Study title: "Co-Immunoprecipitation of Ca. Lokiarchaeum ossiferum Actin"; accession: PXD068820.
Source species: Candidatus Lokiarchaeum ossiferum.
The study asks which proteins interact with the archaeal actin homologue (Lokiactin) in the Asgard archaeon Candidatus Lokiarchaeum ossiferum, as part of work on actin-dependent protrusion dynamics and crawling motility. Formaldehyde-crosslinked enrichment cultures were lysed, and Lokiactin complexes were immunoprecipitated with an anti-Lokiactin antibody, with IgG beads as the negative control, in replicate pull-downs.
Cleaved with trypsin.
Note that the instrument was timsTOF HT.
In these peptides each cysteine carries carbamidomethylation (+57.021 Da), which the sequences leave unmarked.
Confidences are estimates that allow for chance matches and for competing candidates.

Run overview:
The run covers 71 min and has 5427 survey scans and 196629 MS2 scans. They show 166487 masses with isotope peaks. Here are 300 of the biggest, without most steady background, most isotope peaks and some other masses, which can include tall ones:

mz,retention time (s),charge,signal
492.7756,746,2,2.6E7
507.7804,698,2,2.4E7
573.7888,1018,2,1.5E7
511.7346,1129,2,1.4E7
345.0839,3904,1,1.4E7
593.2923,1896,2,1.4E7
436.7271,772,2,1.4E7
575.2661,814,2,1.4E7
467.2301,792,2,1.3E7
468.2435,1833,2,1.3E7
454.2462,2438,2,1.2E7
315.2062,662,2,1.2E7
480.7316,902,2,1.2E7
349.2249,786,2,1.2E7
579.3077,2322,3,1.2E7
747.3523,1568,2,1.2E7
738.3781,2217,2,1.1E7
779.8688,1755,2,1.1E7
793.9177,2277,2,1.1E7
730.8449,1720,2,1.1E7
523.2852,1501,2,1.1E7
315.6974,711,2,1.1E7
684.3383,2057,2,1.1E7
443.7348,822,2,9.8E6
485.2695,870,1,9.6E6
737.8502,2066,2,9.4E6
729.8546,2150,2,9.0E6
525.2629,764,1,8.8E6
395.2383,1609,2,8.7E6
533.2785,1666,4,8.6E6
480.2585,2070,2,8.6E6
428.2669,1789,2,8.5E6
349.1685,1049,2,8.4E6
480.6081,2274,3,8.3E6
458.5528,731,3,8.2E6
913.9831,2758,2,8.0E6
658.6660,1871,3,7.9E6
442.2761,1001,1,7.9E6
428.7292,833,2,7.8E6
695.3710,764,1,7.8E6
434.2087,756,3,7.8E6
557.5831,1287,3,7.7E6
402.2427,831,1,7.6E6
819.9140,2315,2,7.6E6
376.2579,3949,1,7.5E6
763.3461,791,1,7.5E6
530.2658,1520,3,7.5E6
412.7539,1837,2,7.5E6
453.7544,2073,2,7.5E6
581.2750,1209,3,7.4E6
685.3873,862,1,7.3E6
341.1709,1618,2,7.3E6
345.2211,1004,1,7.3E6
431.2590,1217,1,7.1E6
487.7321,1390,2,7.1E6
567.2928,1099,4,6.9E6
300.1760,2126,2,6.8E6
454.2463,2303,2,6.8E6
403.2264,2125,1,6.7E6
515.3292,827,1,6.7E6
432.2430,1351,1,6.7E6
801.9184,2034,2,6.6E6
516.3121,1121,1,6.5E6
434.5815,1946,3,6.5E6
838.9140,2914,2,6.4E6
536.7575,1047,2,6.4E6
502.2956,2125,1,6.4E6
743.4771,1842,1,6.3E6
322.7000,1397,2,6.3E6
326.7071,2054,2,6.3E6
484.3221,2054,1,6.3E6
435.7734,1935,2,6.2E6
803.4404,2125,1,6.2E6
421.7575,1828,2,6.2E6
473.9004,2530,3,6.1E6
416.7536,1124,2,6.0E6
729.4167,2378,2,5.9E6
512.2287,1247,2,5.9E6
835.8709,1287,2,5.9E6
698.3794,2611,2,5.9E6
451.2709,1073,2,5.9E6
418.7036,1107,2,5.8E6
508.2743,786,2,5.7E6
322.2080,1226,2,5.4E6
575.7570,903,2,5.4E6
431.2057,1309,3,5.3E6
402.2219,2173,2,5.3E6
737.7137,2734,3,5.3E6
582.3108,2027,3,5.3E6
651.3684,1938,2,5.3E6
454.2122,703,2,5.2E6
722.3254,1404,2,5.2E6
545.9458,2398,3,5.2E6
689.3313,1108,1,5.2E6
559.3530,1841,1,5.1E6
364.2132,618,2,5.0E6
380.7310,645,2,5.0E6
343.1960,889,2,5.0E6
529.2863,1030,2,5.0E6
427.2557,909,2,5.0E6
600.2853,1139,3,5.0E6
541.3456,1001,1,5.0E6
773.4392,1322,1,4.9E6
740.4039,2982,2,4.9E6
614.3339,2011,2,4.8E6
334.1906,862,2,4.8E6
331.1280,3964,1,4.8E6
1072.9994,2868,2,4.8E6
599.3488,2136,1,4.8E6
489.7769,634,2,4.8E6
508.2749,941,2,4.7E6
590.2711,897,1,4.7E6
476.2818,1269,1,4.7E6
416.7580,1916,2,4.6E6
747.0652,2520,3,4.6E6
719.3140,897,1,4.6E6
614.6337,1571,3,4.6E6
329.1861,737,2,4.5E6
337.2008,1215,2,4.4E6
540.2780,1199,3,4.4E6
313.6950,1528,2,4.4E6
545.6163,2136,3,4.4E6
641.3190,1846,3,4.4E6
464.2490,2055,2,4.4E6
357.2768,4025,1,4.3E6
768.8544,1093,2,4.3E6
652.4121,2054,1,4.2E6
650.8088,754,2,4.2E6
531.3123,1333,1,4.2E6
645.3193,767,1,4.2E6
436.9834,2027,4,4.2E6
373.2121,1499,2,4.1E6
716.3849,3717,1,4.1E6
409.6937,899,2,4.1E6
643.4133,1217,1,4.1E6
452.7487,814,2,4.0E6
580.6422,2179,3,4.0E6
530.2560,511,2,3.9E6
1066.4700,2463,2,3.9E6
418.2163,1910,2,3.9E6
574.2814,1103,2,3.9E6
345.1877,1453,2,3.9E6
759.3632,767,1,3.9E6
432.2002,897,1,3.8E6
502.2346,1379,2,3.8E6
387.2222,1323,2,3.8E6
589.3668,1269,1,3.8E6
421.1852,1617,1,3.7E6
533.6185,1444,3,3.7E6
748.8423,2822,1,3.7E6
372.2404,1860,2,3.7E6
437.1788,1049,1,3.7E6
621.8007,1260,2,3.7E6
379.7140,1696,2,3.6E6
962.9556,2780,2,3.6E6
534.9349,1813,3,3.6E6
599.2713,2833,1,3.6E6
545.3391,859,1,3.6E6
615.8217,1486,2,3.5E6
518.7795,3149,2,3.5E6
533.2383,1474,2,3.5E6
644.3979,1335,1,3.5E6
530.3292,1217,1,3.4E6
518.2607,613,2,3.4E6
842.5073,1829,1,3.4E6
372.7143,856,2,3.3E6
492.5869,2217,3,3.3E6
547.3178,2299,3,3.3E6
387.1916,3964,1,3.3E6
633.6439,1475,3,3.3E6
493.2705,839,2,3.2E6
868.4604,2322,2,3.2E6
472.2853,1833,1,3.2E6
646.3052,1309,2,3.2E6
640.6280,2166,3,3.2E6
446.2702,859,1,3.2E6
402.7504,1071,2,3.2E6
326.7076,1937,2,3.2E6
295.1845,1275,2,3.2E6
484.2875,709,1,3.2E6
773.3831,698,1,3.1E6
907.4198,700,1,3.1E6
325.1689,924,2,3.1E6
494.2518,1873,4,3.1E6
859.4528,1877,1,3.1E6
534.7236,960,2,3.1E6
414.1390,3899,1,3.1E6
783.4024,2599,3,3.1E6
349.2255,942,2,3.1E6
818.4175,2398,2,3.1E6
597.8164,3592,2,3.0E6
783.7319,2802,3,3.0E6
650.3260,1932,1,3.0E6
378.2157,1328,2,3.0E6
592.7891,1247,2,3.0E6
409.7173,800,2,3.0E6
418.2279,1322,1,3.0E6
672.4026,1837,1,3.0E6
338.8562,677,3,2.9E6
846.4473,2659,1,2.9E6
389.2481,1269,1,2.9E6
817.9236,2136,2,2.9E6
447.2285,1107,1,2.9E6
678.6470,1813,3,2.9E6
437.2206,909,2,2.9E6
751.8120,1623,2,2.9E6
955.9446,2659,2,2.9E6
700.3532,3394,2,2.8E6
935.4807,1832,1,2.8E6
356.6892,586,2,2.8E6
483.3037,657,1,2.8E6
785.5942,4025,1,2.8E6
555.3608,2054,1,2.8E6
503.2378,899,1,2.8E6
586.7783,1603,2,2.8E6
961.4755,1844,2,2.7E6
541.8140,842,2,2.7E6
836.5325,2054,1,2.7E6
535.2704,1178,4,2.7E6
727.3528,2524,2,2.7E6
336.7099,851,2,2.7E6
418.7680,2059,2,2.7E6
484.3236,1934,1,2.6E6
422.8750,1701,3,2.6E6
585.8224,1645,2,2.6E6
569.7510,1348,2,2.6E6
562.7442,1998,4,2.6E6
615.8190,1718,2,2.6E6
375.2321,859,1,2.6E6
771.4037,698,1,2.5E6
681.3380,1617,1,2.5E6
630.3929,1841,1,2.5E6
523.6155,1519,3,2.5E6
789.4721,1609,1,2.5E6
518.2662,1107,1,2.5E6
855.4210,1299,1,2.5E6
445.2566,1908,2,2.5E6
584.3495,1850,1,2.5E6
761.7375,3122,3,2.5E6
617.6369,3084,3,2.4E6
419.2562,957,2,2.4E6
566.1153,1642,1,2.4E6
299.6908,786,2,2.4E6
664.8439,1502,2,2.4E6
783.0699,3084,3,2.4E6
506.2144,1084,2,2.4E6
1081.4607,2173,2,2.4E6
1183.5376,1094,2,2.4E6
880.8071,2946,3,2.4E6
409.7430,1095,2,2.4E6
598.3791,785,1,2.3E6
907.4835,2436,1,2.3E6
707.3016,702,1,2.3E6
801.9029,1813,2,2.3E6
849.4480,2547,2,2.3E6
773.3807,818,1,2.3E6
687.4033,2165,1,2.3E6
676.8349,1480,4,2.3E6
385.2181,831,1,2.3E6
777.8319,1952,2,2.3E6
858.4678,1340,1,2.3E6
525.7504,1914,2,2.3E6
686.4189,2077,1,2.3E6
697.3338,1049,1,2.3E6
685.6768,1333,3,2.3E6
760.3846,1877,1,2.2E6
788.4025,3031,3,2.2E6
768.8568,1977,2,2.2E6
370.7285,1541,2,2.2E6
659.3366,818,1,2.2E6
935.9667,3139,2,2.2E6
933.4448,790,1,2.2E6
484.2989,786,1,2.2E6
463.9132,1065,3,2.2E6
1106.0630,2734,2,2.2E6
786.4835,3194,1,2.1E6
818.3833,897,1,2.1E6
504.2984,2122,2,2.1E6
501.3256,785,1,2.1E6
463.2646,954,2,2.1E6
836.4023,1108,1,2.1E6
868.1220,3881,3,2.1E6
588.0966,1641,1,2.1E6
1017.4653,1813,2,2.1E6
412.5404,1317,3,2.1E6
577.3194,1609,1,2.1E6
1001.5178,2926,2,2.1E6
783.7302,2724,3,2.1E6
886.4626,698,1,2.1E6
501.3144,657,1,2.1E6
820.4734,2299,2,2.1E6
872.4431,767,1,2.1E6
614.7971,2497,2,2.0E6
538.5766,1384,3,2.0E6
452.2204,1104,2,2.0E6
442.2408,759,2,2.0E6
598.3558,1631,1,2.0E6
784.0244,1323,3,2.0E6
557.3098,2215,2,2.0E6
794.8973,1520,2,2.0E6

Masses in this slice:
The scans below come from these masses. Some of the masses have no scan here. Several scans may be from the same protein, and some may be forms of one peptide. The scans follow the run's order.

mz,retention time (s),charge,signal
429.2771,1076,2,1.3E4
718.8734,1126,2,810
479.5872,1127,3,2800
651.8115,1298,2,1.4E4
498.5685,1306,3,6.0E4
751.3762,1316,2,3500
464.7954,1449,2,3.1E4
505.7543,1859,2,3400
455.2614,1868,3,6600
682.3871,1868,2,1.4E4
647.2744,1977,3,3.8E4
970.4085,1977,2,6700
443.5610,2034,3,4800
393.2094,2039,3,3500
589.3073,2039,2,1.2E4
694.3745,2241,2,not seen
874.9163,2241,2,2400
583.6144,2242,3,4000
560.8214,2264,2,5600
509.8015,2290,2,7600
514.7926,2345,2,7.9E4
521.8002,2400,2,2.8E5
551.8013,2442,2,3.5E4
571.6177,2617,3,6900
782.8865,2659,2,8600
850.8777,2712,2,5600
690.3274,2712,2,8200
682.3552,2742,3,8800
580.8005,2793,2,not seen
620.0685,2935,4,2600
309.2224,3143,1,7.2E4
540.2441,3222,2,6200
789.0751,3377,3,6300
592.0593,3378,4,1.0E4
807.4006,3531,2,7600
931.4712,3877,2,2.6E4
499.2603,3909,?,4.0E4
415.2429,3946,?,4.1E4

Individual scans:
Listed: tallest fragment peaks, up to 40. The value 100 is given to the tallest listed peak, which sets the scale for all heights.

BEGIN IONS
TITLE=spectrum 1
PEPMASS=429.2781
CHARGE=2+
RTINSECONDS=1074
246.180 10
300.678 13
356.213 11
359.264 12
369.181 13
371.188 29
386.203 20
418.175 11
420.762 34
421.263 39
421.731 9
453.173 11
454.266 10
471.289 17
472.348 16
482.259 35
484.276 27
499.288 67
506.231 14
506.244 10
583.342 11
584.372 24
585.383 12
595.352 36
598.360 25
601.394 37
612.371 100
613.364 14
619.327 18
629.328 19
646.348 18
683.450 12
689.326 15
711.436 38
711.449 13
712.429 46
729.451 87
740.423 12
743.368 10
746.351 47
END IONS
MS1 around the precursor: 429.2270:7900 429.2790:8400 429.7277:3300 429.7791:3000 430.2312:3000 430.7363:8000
Peak annotations: y2 = 246.180; y3 = 359.264; b3-NH3 = 369.181; b3 = 386.203; parent-NH3 2+ = 420.762; a4 = 471.289; y4 = 472.348; b4-NH3 = 482.259; int QEII = 484.276; b4 = 499.288; a5 = 584.372; y5 = 601.394; b5 = 612.371; b6 = 711.436; y6-NH3 = 712.429; y6 = 729.451
Interpretation: KQEIIVK [99%]
From: Aminopeptidase (NEF87_003171, A0ABY6HTP2)

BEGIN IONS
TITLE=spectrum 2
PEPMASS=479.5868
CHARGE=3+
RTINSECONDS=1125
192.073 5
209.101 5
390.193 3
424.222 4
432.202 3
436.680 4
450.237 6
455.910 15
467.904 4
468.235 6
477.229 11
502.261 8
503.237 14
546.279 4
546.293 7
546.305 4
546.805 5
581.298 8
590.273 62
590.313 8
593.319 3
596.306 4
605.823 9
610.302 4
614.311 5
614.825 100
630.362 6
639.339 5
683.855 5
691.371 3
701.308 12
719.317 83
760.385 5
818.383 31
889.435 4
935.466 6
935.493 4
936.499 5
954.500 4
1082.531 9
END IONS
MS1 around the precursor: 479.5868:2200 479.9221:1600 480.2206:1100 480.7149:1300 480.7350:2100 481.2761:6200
Peak annotations: b2 = 209.101; y4 = 390.193; b7 2+ = 424.222; y5 = 477.229; b4 = 502.261; y10 2+ = 546.293; b11 2+ = 581.298; y6 = 590.313; y11-H2O 2+ = 605.823; y11 2+ = 614.825; y7 = 691.371; y9 = 935.493
Interpretation: AHHRPFTLSGGEK [99%]
From: Vitamin B12 import ATP-binding protein BtuD (NEF87_000850, A0ABY6HM24)

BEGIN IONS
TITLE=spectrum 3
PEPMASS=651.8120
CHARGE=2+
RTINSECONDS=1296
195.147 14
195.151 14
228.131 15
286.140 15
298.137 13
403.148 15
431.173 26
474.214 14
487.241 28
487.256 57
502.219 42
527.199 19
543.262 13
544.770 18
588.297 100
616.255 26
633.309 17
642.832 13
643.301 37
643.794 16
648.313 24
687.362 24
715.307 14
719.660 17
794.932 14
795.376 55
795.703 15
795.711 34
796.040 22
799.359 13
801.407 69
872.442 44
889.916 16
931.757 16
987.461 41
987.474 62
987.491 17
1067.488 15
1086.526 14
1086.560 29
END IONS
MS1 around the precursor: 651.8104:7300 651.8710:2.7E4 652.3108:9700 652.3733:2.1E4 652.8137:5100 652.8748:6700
Peak annotations: int VDA = 286.140; b3-H2O = 298.137; b4 = 431.173; a5 = 474.214; y4 = 487.256; b5 = 502.219; y5 = 588.297; b6 = 616.255; parent-NH3 2+ = 643.301; y6 = 687.362; b8-NH3 = 799.359; y7 = 801.407; y8 = 872.442; y9 = 987.474; y10 = 1086.526
Interpretation: TDVDANVTPQDK [99%]
From: Vitamin B12 import ATP-binding protein BtuD (NEF87_000850, A0ABY6HM24)

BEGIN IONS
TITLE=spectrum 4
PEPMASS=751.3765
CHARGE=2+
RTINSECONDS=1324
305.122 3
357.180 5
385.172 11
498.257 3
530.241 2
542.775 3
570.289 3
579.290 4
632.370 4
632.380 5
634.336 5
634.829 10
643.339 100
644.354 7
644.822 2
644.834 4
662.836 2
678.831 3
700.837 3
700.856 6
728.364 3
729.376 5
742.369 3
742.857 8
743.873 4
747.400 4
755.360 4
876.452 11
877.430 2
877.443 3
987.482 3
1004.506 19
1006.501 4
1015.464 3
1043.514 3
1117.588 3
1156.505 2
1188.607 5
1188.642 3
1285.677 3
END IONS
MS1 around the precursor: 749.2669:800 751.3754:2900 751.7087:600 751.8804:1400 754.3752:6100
Peak annotations: a4 = 357.180; b4 = 385.172; b5 = 498.257; y5 = 632.370; y11-H2O 2+ = 634.336; y11-NH3 2+ = 634.829; y11 2+ = 643.339; y12 2+ = 700.856; parent-H2O 2+ = 742.369; parent-NH3 2+ = 742.857; y6 = 747.400; b7 = 755.360; y7 = 876.452; y8-NH3 = 987.482; y8 = 1004.506; y9 = 1117.588; y11 = 1285.677
Interpretation: TDPALQEDETVRK [99%]
From: GTP-binding protein (NEF87_001487, A0ABY6HS36)

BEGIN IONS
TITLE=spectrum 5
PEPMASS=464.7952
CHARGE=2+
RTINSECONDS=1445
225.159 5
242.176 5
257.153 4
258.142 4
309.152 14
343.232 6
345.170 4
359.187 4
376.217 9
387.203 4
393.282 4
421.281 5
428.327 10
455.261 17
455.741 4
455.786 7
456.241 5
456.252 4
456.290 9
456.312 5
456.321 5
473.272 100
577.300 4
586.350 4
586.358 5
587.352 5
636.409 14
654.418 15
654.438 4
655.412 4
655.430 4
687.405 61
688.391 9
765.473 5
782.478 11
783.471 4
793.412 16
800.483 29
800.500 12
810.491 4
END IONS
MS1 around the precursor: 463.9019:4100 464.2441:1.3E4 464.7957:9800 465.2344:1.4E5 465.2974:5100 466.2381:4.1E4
Peak annotations: b2-NH3 = 225.159; y2-NH3 = 258.142; b3 = 343.232; y3-NH3 = 359.187; y3 = 376.217; y4-H2O = 455.261; parent-H2O 2+ = 455.786; y4-NH3 = 456.241; parent-NH3 2+ = 456.290; b4 = 456.321; y4 = 473.272; y5 = 586.358; b6-H2O = 636.409; b6 = 654.418; y6 = 687.405; b7 = 782.478; y7-NH3 = 783.471; y7 = 800.483
Interpretation: KLTIPTQK [99%]
From: Small ribosomal subunit protein uS10 (rps10, A0ABY6HK25)

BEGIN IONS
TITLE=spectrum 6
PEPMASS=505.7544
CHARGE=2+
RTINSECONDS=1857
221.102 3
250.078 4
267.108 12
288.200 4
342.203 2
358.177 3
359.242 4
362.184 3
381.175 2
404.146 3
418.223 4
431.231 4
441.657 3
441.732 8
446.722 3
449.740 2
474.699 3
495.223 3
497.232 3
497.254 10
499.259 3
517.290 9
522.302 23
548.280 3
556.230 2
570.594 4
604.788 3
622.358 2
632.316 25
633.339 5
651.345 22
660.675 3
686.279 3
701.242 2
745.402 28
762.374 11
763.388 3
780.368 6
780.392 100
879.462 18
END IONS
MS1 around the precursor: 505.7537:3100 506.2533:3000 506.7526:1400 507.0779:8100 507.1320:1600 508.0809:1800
Peak annotations: y2 = 288.200; y3 = 359.242; y7-H2O 2+ = 431.231; parent-NH3 2+ = 497.232; y4 = 522.302; y5-H2O = 633.339; y5 = 651.345; y6-H2O = 762.374; y6 = 780.392; y7 = 879.462
Interpretation: MVEEYALR [99%]
From: glycogen phosphorylase (NEF87_001504, A0ABY6HNY2)

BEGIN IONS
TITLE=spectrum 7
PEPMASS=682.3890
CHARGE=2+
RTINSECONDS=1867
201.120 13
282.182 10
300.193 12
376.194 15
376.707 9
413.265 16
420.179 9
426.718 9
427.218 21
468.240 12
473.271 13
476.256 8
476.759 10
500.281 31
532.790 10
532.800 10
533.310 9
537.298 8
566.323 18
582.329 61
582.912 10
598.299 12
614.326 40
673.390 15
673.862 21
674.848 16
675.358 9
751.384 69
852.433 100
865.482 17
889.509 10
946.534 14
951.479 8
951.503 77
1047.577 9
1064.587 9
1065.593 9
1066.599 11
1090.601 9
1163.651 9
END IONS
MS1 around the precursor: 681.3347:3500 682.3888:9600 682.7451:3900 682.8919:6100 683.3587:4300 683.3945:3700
Peak annotations: b2 = 201.120; b3-H2O = 282.182; b3 = 300.193; y6 2+ = 376.194; y7 2+ = 426.718; y8 2+ = 476.256; y4 = 500.281; y9 2+ = 532.800; y10 2+ = 582.329; y5 = 614.326; parent-H2O 2+ = 673.390; parent-NH3 2+ = 673.862; y6 = 751.384; y7 = 852.433; y8 = 951.503; y9-NH3 = 1047.577; y9 = 1064.587; y9 isotope = 1065.593; y9 2nd isotope = 1066.599; b10 = 1090.601; y10 = 1163.651
Interpretation: SIVIVTHNPEVR [99%]
From: Vitamin B12 import ATP-binding protein BtuD (NEF87_000850, A0ABY6HM24)

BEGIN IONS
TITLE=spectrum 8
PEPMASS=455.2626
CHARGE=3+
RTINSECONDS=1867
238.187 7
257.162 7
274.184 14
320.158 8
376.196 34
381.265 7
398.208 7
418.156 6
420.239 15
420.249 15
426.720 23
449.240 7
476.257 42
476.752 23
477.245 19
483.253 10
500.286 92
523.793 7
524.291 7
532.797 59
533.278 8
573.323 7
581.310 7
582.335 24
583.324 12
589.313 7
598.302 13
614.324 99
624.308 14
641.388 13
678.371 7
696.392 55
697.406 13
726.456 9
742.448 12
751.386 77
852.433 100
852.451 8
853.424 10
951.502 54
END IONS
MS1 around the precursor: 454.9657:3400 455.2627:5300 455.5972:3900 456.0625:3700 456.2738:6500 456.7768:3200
Same neutral mass as scan 7, in a different charge state and at about the same time. Shared peaks include that scan's y6, y6 2+, y7, y7 2+, y8, y8 2+, y9 2+ and y10 2+.
Peak annotations: y2-NH3 = 257.162; y2 = 274.184; y6 2+ = 376.196; y7 2+ = 426.720; y8 2+ = 476.257; y4-NH3 = 483.253; y4 = 500.286; y9-H2O 2+ = 523.793; y9-H2O 2+ isotope = 524.291; y9 2+ = 532.797; y10-H2O 2+ = 573.323; y10 2+ = 582.335; y5 = 614.324; y6 = 751.386; y7 = 852.433; y8 = 951.502
Interpretation: SIVIVTHNPEVR [99%]
From: Vitamin B12 import ATP-binding protein BtuD (NEF87_000850, A0ABY6HM24)

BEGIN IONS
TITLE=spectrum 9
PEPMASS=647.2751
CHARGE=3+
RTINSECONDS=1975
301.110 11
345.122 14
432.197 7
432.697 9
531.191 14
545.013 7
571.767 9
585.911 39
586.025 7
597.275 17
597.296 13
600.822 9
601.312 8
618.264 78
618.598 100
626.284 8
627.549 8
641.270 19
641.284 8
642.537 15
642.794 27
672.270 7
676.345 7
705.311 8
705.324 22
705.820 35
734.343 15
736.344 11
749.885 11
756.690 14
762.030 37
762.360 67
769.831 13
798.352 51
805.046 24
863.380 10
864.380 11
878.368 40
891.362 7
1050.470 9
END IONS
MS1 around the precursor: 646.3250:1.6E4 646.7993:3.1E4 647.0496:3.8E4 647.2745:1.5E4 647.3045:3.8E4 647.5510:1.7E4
Peak annotations: b3 = 345.122; y6 2+ = 432.197; b5 = 531.191; y14 3+ = 585.911; y4 = 597.275; y15 3+ = 618.264; y15 3+ isotope = 618.598; y9 2+ = 626.284; parent-H2O 3+ = 641.270; b12 2+ = 672.270; y11 2+ = 705.311; y5 = 734.343; y12 2+ = 769.831; y13 2+ = 798.352; y6 = 863.380; y6 isotope = 864.380; y14 2+ = 878.368; b9 = 891.362
Interpretation: SPCGEGTTTWEHYQMR [99%]
From: Small ribosomal subunit protein uS10 (rps10, A0ABY6HK25)

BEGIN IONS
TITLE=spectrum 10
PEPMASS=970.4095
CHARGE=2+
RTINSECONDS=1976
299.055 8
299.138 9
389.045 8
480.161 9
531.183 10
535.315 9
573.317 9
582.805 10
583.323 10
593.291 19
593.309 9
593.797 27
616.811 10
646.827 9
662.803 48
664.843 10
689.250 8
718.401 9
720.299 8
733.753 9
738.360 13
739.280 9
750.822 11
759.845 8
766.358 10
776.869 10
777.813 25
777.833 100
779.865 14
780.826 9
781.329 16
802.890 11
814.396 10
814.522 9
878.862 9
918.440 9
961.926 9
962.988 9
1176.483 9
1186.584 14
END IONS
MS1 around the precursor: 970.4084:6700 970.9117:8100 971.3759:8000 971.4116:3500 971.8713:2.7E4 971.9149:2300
Peak annotations: b5 = 531.183; b7 = 689.250
Interpretation: SPCGEGTTTWEHYQMR [60%]
From: Small ribosomal subunit protein uS10 (rps10, A0ABY6HK25), if the peptide is right

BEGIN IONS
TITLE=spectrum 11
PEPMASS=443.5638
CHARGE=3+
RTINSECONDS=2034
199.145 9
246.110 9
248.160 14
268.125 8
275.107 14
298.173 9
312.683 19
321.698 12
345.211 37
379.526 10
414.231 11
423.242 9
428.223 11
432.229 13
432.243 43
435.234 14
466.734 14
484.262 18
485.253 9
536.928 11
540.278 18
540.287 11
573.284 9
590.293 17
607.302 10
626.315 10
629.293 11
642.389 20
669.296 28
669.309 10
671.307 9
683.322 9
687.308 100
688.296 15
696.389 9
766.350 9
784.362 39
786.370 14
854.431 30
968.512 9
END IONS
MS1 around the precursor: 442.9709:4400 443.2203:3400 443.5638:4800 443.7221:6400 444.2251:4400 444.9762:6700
Peak annotations: y2 = 248.160; int PLS = 298.173; y6-H2O 2+ = 312.683; y6 2+ = 321.698; y3 = 345.211; y4-H2O = 414.231; y4 = 432.243; y6 = 642.389; b6-H2O = 669.296; b6 = 687.308; b7-H2O = 766.350; b7 = 784.362
Interpretation: TYHIGDPLSPTK [90%]
From: GTP-binding protein (NEF87_001487, A0ABY6HS36)

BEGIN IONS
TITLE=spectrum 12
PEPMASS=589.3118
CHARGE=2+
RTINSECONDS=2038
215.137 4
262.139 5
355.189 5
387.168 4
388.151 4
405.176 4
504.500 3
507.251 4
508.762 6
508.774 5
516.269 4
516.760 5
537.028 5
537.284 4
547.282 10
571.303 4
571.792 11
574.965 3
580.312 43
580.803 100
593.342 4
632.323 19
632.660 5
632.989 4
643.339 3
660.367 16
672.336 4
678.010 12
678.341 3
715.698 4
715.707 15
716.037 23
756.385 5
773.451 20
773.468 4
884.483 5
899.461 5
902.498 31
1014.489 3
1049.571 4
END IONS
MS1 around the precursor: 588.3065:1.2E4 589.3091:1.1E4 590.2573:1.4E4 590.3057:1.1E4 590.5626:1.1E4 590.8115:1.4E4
Peak annotations: y2 = 262.139; b3-H2O = 387.168; b3-NH3 = 388.151; b3 = 405.176; b8-H2O 2+ = 507.251; y4 = 547.282; parent-H2O 2+ = 580.312; parent-NH3 2+ = 580.803; y5-NH3 = 643.339; y5 = 660.367; y6 = 773.451; y7-H2O = 884.483; b7-NH3 = 899.461; y7 = 902.498; b8-NH3 = 1014.489; y8 = 1049.571
Interpretation: QFELLREDK [99%]
From: Aminopeptidase (NEF87_003171, A0ABY6HTP2)

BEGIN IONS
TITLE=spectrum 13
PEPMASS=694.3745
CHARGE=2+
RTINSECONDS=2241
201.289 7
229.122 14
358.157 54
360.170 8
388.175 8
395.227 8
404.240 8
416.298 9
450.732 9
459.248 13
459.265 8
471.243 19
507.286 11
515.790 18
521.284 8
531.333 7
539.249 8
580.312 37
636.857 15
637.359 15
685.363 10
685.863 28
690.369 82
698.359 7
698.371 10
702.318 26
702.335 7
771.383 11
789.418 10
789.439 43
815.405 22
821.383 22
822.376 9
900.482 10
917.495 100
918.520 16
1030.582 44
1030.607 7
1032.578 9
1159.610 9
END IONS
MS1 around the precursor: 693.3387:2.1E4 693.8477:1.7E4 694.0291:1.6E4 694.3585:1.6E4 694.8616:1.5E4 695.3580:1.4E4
Peak annotations: b2 = 229.122; b3 = 358.157; y6 2+ = 395.227; y3 = 416.298; y7-NH3 2+ = 450.732; y7 2+ = 459.248; b4 = 471.243; y8-NH3 2+ = 507.286; y8 2+ = 515.790; y9 2+ = 580.312; y10 2+ = 636.857; y10 2+ isotope = 637.359; parent-H2O 2+ = 685.363; parent-NH3 2+ = 685.863; y5 = 690.369; b6 = 698.371; y6 = 789.439; y7-NH3 = 900.482; y7 = 917.495; y8 = 1030.582; y9 = 1159.610
Interpretation: DLEIQVCNLRK [99%]
From: Aminopeptidase (NEF87_003171, A0ABY6HTP2)

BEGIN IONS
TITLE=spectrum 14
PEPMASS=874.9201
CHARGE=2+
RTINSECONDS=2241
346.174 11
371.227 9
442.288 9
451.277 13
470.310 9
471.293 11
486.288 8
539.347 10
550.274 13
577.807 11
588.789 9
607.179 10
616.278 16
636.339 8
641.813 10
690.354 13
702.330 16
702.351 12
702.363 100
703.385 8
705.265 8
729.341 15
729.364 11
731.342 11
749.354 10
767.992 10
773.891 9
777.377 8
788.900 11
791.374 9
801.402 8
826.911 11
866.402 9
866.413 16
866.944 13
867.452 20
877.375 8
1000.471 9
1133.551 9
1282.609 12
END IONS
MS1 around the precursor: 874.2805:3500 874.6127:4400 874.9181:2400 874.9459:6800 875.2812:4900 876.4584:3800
Peak annotations: b5 = 616.278; b6 = 729.364; y7-H2O = 731.342; y7 = 749.354; y14 2+ = 773.891; parent-NH3 2+ = 866.402; b9 = 1000.471; y11 = 1133.551
Interpretation: SDYLHIAAECGSQVAK [90%]
From: Aminopeptidase (NEF87_003171, A0ABY6HTP2)

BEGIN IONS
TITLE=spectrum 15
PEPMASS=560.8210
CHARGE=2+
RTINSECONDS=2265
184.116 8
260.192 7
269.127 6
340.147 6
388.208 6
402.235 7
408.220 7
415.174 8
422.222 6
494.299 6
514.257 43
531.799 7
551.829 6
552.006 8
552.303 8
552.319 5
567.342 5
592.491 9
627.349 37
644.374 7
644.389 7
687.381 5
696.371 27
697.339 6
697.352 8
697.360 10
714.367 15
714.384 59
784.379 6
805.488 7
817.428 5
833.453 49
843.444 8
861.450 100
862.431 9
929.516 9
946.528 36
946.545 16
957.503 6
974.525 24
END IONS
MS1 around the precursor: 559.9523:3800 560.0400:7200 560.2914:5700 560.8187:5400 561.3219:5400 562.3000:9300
Peak annotations: y2 = 260.192; b2-NH3 = 269.127; b7-H2O 2+ = 422.222; y4 = 494.299; b4 = 514.257; parent-NH3 2+ = 552.303; b5 = 627.349; b6-H2O = 696.371; b6-NH3 = 697.352; b6 = 714.384; a7 = 833.453; b7-H2O = 843.444; b7 = 861.450; y8-H2O = 946.528; a8 = 946.545; b8-NH3 = 957.503; b8 = 974.525
Interpretation: REEVISFIK [99%]
From: GTP-binding protein (NEF87_004658, A0ABY6HXW9)

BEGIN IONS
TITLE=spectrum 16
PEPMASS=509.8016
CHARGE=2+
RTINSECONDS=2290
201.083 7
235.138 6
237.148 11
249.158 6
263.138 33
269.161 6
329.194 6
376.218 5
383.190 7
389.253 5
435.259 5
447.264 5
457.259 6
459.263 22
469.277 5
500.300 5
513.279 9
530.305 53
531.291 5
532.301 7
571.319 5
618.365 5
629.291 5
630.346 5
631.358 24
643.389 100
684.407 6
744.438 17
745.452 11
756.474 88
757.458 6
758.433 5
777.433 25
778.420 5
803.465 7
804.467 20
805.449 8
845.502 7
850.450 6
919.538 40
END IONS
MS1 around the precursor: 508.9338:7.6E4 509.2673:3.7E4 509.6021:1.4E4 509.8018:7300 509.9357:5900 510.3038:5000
Peak annotations: b2 = 263.138; b3 = 376.218; y4 = 459.263; y5-NH3 = 513.279; y5 = 530.305; y6 = 643.389; y7 = 756.474; y8 = 919.538
Interpretation: VYIIANVAR [99%]
From: Aminopeptidase (NEF87_003171, A0ABY6HTP2)

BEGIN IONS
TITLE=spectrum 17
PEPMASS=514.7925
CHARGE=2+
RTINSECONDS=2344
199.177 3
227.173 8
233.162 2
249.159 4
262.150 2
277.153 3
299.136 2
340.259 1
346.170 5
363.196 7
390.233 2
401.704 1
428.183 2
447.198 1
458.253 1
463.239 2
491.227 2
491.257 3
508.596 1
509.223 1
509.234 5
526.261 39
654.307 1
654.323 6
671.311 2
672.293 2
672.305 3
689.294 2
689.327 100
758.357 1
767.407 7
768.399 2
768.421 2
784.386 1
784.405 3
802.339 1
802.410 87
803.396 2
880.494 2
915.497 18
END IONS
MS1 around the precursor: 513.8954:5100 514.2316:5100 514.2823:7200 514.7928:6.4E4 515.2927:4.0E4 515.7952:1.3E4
Peak annotations: a2 = 199.177; b2 = 227.173; int IY-CO = 249.159; y2 = 262.150; int IY = 277.153; b3 = 340.259; y3-NH3 = 346.170; y3 = 363.196; y6 2+ = 401.704; int YYT = 428.183; y7 2+ = 458.253; y4-NH3 = 509.234; y4 = 526.261; y5-H2O = 671.311; y5-NH3 = 672.293; y5 = 689.327; y6-H2O = 784.405; y6 = 802.410; y7 = 915.497
Interpretation: LLIYYTSR [99%]

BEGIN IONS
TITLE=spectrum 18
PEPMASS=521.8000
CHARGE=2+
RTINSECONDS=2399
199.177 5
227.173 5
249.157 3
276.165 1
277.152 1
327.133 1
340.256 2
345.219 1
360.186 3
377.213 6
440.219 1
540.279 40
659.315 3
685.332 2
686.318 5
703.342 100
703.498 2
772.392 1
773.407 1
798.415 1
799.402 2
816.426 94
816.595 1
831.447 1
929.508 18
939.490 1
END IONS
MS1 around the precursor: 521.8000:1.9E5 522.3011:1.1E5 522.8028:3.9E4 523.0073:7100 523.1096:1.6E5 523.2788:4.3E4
Relative to scan 17, the neutral mass is about 14.01 Da heavier. Shared peaks include that scan's b2 and b3. Shifted by that mass: that scan's y2 to 276.165, y3 to 377.213, y4 to 540.279, y5 to 703.342, y6 to 816.426.
Peak annotations: a2 = 199.177; b2 = 227.173; y2 = 276.165; int IY = 277.152; int YY = 327.133; b3 = 340.256; y3-NH3 = 360.186; y3 = 377.213; int IYY = 440.219; y4 = 540.279; y5-H2O = 685.332; y5-NH3 = 686.318; y5 = 703.342; y6-H2O = 798.415; y6-NH3 = 799.402; y6 = 816.426; y7 = 929.508
Interpretation: LLIYYTSR[Methyl] [90%]

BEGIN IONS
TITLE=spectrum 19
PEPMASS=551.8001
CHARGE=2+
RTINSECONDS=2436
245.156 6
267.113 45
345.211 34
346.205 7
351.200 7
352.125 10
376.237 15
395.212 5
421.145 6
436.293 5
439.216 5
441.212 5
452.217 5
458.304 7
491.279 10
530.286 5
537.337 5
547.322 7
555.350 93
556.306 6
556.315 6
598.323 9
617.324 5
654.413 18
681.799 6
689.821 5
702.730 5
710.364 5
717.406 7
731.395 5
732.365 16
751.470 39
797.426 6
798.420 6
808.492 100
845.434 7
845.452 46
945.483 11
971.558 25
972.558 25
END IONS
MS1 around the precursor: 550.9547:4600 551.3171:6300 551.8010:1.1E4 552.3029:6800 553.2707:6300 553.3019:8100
Peak annotations: a2 = 267.113; y3 = 345.211; int GPVP = 351.200; y7 2+ = 376.237; y4 = 458.304; y5-H2O = 537.337; y5 = 555.350; y6 = 654.413; y7 = 751.470; y8 = 808.492; y9 = 971.558; y9 isotope = 972.558
Interpretation: MYGPVPLPTK [99%]
From: Small ribosomal subunit protein uS10 (rps10, A0ABY6HK25)

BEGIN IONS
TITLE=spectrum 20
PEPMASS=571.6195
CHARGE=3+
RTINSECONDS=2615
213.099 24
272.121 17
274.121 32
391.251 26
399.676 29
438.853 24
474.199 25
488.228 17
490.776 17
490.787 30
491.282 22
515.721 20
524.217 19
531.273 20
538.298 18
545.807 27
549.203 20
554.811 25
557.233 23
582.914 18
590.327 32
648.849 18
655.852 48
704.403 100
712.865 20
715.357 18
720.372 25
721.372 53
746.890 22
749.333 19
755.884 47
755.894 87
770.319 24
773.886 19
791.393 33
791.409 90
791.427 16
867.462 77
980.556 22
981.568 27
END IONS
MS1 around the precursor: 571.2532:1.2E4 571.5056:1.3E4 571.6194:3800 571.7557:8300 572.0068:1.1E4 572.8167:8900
Peak annotations: b3 = 274.121; y8 2+ = 490.776; y9-H2O 2+ = 545.807; y9 2+ = 554.811; y10 2+ = 590.327; y11 2+ = 655.852; y6 = 704.403; y12 2+ = 720.372; y13-H2O 2+ = 746.890; y13 2+ = 755.884; y14 2+ = 791.409; y7 = 867.462; y8 = 980.556
Interpretation: MAAEMAQLYSNISKR [99%]
From: Aminopeptidase (NEF87_003171, A0ABY6HTP2)

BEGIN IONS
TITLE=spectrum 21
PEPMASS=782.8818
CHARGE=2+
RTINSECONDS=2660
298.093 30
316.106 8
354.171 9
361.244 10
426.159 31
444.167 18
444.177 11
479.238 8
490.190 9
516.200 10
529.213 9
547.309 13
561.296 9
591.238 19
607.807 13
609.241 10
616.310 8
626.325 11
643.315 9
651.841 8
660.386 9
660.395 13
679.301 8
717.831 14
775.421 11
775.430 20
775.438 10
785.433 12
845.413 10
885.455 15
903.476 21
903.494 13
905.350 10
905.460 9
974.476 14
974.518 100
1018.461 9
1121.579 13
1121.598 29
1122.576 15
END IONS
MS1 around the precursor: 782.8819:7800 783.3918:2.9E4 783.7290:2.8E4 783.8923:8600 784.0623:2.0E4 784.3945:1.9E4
Peak annotations: y3 = 361.244; b4-H2O = 426.159; b4 = 444.177; y5 = 547.309; y10 2+ = 561.296; b5 = 591.238; y11-H2O 2+ = 616.310; y12-H2O 2+ = 651.841; y6 = 660.395; y7 = 775.421; y8-H2O = 885.455; y8 = 903.476; b8 = 905.350; y9 = 974.518; b9 = 1018.461; y10 = 1121.579; y10 isotope = 1122.576
Interpretation: EDAQFAQDLGETLK [99%]
From: GTP-binding protein (NEF87_004658, A0ABY6HXW9)

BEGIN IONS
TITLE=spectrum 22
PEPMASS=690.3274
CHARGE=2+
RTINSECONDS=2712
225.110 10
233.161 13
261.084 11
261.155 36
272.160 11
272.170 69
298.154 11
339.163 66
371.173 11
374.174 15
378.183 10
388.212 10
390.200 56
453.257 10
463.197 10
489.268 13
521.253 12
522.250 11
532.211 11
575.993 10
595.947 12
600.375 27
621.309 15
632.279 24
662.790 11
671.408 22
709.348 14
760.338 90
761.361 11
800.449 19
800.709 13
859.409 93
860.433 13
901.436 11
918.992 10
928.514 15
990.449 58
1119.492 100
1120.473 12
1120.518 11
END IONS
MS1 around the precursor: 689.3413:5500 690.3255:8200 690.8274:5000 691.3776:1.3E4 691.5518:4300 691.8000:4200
Peak annotations: a2 = 233.161; b2 = 261.155; y2 = 272.170; int LEM = 374.174; b3 = 390.200; y5 = 632.279; y6 = 760.338; y7 = 859.409; y8 = 990.449; y9 = 1119.492
Interpretation: FLEMVQNMDPR [99%]
From: Aminopeptidase (NEF87_003171, A0ABY6HTP2)

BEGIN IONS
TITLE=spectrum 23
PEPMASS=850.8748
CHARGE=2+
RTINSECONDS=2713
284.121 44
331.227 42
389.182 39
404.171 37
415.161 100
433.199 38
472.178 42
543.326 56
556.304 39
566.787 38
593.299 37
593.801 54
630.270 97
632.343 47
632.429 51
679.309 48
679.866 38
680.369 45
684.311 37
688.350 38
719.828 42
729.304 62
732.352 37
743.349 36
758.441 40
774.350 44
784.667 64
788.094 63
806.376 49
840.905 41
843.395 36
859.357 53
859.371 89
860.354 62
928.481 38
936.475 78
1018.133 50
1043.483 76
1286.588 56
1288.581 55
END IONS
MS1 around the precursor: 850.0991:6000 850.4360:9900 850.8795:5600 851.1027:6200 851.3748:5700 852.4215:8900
Peak annotations: int GPE = 284.121; b4 = 415.161; b5 = 472.178; y13 2+ = 679.309; b7 = 729.304; y8 = 859.357; y10 = 1043.483; y12 = 1286.588
Interpretation: DPMAGWAIGCGPEDPK [90%]
From: glycogen phosphorylase (NEF87_001504, A0ABY6HNY2)

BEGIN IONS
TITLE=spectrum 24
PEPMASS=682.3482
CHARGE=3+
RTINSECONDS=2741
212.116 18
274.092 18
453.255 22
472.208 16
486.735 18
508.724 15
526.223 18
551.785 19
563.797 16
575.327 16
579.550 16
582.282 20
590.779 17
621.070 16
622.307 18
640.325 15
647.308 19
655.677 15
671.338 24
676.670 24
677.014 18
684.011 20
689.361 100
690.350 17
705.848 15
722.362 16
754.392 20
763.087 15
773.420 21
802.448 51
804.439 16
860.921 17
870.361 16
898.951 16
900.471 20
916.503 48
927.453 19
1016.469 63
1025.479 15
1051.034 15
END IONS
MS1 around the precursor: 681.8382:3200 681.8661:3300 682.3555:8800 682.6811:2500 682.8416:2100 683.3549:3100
Peak annotations: int EDLN = 472.208; y10-H2O 2+ = 563.797; y5 = 575.327; b11 2+ = 622.307; parent-NH3 3+ = 676.670; y6 = 689.361; b7-H2O = 754.392; y7 = 802.448; y8 = 916.503; b9 = 1016.469
Interpretation: FHSLSSLEDLNLNNTNVK [60%]
From: Disease resistance R13L4/SHOC-2-like LRR domain-containing protein (NEF87_000240, A0ABY6HKN5), if the peptide is right

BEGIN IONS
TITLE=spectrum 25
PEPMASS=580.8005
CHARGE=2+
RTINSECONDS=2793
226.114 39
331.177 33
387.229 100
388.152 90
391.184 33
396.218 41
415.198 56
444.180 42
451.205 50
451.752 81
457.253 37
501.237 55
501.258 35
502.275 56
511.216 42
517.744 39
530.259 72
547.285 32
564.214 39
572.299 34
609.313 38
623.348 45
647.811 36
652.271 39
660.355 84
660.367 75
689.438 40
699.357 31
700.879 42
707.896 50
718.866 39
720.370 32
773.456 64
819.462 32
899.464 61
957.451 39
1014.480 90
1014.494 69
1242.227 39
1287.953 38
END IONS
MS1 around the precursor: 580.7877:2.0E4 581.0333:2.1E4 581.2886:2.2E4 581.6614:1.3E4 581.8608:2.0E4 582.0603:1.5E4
Compared with scan 12, the neutral mass is about 17.02 Da lighter. Shared peaks include that scan's y4, y5 and y6. Moved by the same mass: that scan's b3 to 388.152.
Peak annotations: y6 2+ = 387.229; b3 = 388.152; y3 = 391.184; y7 2+ = 451.752; b4 = 501.237; y4-NH3 = 530.259; y4 = 547.285; y5 = 660.367; y6 = 773.456; b7 = 899.464; b8 = 1014.494
Interpretation: [Gln->pyro-Glu]-QFELLREDK [99%]
From: Aminopeptidase (NEF87_003171, A0ABY6HTP2)

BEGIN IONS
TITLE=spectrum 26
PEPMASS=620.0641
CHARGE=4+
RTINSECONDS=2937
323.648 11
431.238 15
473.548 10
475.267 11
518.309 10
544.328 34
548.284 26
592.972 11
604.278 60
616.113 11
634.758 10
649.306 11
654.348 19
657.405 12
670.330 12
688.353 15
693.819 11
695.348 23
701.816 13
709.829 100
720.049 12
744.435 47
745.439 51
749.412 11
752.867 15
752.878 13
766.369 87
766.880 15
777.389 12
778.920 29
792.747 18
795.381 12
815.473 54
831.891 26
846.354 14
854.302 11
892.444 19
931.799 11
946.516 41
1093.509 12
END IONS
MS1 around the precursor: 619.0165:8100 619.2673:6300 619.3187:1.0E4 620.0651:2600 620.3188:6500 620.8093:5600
Peak annotations: y3 = 431.238; b12 3+ = 473.548; y4 = 544.328; b4 = 548.284; b10 2+ = 604.278; y5 = 657.405; b5 = 695.348; b12 2+ = 709.829; y6 = 744.435; y13-NH3 2+ = 752.878; b13 2+ = 766.369; y7 = 815.473; b14 2+ = 831.891; y8 = 946.516; b9 = 1093.509
Interpretation: RVYEFSSSHNPNIMASILFHK [99%]
From: GTP-binding protein (NEF87_001487, A0ABY6HS36)

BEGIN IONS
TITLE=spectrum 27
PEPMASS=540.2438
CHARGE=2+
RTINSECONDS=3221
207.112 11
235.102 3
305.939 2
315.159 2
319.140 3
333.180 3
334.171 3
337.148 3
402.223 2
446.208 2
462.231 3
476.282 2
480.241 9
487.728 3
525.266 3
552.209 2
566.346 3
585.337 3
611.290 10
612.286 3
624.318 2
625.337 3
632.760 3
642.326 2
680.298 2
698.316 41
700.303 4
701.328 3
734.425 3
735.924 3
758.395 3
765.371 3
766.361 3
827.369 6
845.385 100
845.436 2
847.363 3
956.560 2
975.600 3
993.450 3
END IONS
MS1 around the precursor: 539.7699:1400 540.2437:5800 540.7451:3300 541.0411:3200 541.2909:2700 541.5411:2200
Peak annotations: a2 = 207.112; y3 = 333.180; y4-H2O = 462.231; y4 = 480.241; y8-H2O 2+ = 487.728; y5 = 611.290; y6-H2O = 680.298; y6 = 698.316; y7-H2O = 827.369; y7 = 845.385
Interpretation: SFFSMFGEK [99%]
From: GTP-binding protein (NEF87_001487, A0ABY6HS36)

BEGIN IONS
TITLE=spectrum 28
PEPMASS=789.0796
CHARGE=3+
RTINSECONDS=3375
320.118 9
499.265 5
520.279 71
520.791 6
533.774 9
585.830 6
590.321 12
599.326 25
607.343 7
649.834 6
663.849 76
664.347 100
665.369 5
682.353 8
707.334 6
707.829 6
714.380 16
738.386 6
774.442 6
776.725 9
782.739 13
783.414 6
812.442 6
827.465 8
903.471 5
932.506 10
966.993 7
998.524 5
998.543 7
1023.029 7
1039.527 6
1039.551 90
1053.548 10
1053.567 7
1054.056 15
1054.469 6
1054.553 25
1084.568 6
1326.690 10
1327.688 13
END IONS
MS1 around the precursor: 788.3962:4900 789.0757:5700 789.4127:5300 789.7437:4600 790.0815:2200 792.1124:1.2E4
Peak annotations: b8 2+ = 499.265; y9 2+ = 520.279; b9-H2O 2+ = 533.774; b5-NH3 = 590.321; b10 2+ = 599.326; b5 = 607.343; b11 2+ = 663.849; b11 2+ isotope = 664.347; y6 = 714.380; parent-NH3 3+ = 783.414; y7 = 827.465; b16-H2O 2+ = 903.471; y9 = 1039.551; y18 2+ = 1053.548; y18 2+ isotope = 1054.056; y18 2+ 2nd isotope = 1054.553; b9 = 1084.568; b11 = 1326.690; b11 isotope = 1327.688
Interpretation: MKPIHYNLSLEPDLTAFTFK [90%]
From: Aminopeptidase (NEF87_003171, A0ABY6HTP2)

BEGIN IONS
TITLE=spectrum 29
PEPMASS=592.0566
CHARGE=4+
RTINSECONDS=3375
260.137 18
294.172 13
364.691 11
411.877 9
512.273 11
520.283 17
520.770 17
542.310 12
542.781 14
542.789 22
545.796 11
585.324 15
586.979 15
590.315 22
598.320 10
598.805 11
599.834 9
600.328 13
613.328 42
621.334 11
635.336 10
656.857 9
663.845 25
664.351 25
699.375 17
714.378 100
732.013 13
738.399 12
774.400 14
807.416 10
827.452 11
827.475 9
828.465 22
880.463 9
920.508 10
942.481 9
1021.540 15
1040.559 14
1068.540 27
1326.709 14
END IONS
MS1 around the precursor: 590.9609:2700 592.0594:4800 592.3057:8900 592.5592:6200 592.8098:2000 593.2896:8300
The same neutral mass as scan 28, at another charge and at about the same time. The peaks in common include scan 28's b11, b11 2+, y6, y7 and y9 2+.
Peak annotations: y9 2+ = 520.283; b9 2+ = 542.781; b5-NH3 = 590.315; y5 = 613.328; b11 2+ = 663.845; b11 2+ isotope = 664.351; y6 = 714.378; y7 = 827.475; y8 = 942.481; y9-H2O = 1021.540; b11 = 1326.709
Interpretation: MKPIHYNLSLEPDLTAFTFK [90%]
From: Aminopeptidase (NEF87_003171, A0ABY6HTP2)

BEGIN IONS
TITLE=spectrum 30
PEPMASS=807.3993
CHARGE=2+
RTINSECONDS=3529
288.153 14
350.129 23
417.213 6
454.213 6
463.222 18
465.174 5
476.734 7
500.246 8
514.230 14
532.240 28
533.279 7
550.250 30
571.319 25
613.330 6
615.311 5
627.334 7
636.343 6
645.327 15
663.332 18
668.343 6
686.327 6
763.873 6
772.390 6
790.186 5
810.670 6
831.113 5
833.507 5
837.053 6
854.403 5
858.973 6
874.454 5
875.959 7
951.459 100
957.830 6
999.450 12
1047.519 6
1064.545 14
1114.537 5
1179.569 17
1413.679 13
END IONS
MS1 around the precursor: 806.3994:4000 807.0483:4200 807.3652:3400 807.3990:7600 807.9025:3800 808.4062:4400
Peak annotations: b3 = 288.153; b4-H2O = 417.213; y3 = 454.213; b5-H2O = 532.240; b5 = 550.250; b6-H2O = 645.327; b6 = 663.332; y5 = 668.343; y13 2+ = 763.873; y7 = 854.403; y8 = 951.459; b10 = 1047.519; y9 = 1064.545; y10 = 1179.569; y12 = 1413.679
Interpretation: SISFDLPADTLCFK [99%]
From: Aminopeptidase (NEF87_003171, A0ABY6HTP2)

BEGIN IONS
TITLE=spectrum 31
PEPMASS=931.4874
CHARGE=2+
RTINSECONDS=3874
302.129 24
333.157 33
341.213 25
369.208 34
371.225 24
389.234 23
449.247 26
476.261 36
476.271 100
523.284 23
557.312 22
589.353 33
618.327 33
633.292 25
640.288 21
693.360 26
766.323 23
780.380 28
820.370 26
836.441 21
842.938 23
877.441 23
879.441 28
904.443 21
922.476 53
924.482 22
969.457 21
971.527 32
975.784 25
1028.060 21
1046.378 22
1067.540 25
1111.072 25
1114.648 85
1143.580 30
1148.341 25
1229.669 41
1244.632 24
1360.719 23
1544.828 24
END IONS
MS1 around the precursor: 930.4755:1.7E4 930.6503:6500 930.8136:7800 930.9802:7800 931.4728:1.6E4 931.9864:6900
Peak annotations: b4-H2O = 369.208; y3-H2O = 371.225; y3 = 389.234; y4 = 476.271; y5 = 589.353; b6 = 633.292; parent-H2O 2+ = 922.476; y10 = 1114.648; y11 = 1229.669; y12 = 1360.719
Interpretation: LSSVDMDALNQVISEIK [90%]
From: Small ribosomal subunit protein uS10 (rps10, A0ABY6HK25)

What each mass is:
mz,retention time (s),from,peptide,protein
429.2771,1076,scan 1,KQEIIVK,Aminopeptidase (A0ABY6HTP2)
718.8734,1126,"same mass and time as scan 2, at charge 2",AHHRPFTLSGGEK,Vitamin B12 import ATP-binding protein BtuD (A0ABY6HM24)
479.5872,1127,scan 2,AHHRPFTLSGGEK,Vitamin B12 import ATP-binding protein BtuD (A0ABY6HM24)
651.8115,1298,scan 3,TDVDANVTPQDK,Vitamin B12 import ATP-binding protein BtuD (A0ABY6HM24)
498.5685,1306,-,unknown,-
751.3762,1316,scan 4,TDPALQEDETVRK,GTP-binding protein (A0ABY6HS36)
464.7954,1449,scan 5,KLTIPTQK,rps10
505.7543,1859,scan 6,MVEEYALR,glycogen phosphorylase (A0ABY6HNY2)
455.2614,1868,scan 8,SIVIVTHNPEVR,Vitamin B12 import ATP-binding protein BtuD (A0ABY6HM24)
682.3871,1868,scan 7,SIVIVTHNPEVR,Vitamin B12 import ATP-binding protein BtuD (A0ABY6HM24)
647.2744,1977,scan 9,SPCGEGTTTWEHYQMR,rps10
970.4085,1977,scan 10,SPCGEGTTTWEHYQMR (uncertain),"rps10, if the peptide is right"
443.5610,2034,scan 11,TYHIGDPLSPTK,GTP-binding protein (A0ABY6HS36)
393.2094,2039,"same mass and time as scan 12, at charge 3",QFELLREDK,Aminopeptidase (A0ABY6HTP2)
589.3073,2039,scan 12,QFELLREDK,Aminopeptidase (A0ABY6HTP2)
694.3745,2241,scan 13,DLEIQVCNLRK,Aminopeptidase (A0ABY6HTP2)
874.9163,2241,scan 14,SDYLHIAAECGSQVAK,Aminopeptidase (A0ABY6HTP2)
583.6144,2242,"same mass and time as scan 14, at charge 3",SDYLHIAAECGSQVAK,Aminopeptidase (A0ABY6HTP2)
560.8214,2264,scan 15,REEVISFIK,GTP-binding protein (A0ABY6HXW9)
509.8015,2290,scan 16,VYIIANVAR,Aminopeptidase (A0ABY6HTP2)
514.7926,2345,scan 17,LLIYYTSR,-
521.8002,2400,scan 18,LLIYYTSR[Methyl],-
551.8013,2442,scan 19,MYGPVPLPTK,rps10
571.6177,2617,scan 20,MAAEMAQLYSNISKR,Aminopeptidase (A0ABY6HTP2)
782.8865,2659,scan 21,EDAQFAQDLGETLK,GTP-binding protein (A0ABY6HXW9)
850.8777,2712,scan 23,DPMAGWAIGCGPEDPK,glycogen phosphorylase (A0ABY6HNY2)
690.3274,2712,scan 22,FLEMVQNMDPR,Aminopeptidase (A0ABY6HTP2)
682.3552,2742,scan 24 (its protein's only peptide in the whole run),FHSLSSLEDLNLNNTNVK (uncertain),"Disease resistance R13L4/SHOC-2-like LRR domain-containing protein (A0ABY6HKN5), if the peptide is right (rests on one peptide)"
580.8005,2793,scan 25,[Gln->pyro-Glu]-QFELLREDK,Aminopeptidase (A0ABY6HTP2)
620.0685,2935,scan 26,RVYEFSSSHNPNIMASILFHK,GTP-binding protein (A0ABY6HS36)
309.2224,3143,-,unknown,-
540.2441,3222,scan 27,SFFSMFGEK,GTP-binding protein (A0ABY6HS36)
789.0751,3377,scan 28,MKPIHYNLSLEPDLTAFTFK,Aminopeptidase (A0ABY6HTP2)
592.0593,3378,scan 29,MKPIHYNLSLEPDLTAFTFK,Aminopeptidase (A0ABY6HTP2)
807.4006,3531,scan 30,SISFDLPADTLCFK,Aminopeptidase (A0ABY6HTP2)
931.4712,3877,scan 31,LSSVDMDALNQVISEIK,rps10
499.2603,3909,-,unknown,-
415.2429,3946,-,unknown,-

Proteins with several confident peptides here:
- Scans 1, 12, 13, 14, 16, 20, 22, 25, 28, 29 and 30: 9 peptides of Aminopeptidase (NEF87_003171, A0ABY6HTP2). These scans cover residues 1-20, 42-52, 70-76, 498-511, 637-652, 658-666, 738-746, 796-806 and 813-827 of its 827 residues.
- Scans 2, 3, 7 and 8: 3 peptides of Vitamin B12 import ATP-binding protein BtuD (NEF87_000850, A0ABY6HM24). These scans cover residues 11-22, 166-178 and 226-237 of its 363 residues.
- Scans 4, 11, 26 and 27: 4 peptides of GTP-binding protein (NEF87_001487, A0ABY6HS36). These scans cover residues 29-40, 45-53 and 104-137 of its 305 residues.
- Scans 5, 9, 19 and 31: 4 peptides of Small ribosomal subunit protein uS10 (rps10, A0ABY6HK25). These scans cover residues 8-24 and 34-67 of its 101 residues. Scan 10 may belong here too.
- Scans 6 and 23: 2 peptides of glycogen phosphorylase (NEF87_001504, A0ABY6HNY2). These scans cover residues 480-495 and 546-553 of its 569 residues.
- Scans 15 and 21: 2 peptides of GTP-binding protein (NEF87_004658, A0ABY6HXW9). These scans cover residues 6-19 and 315-323 of its 329 residues.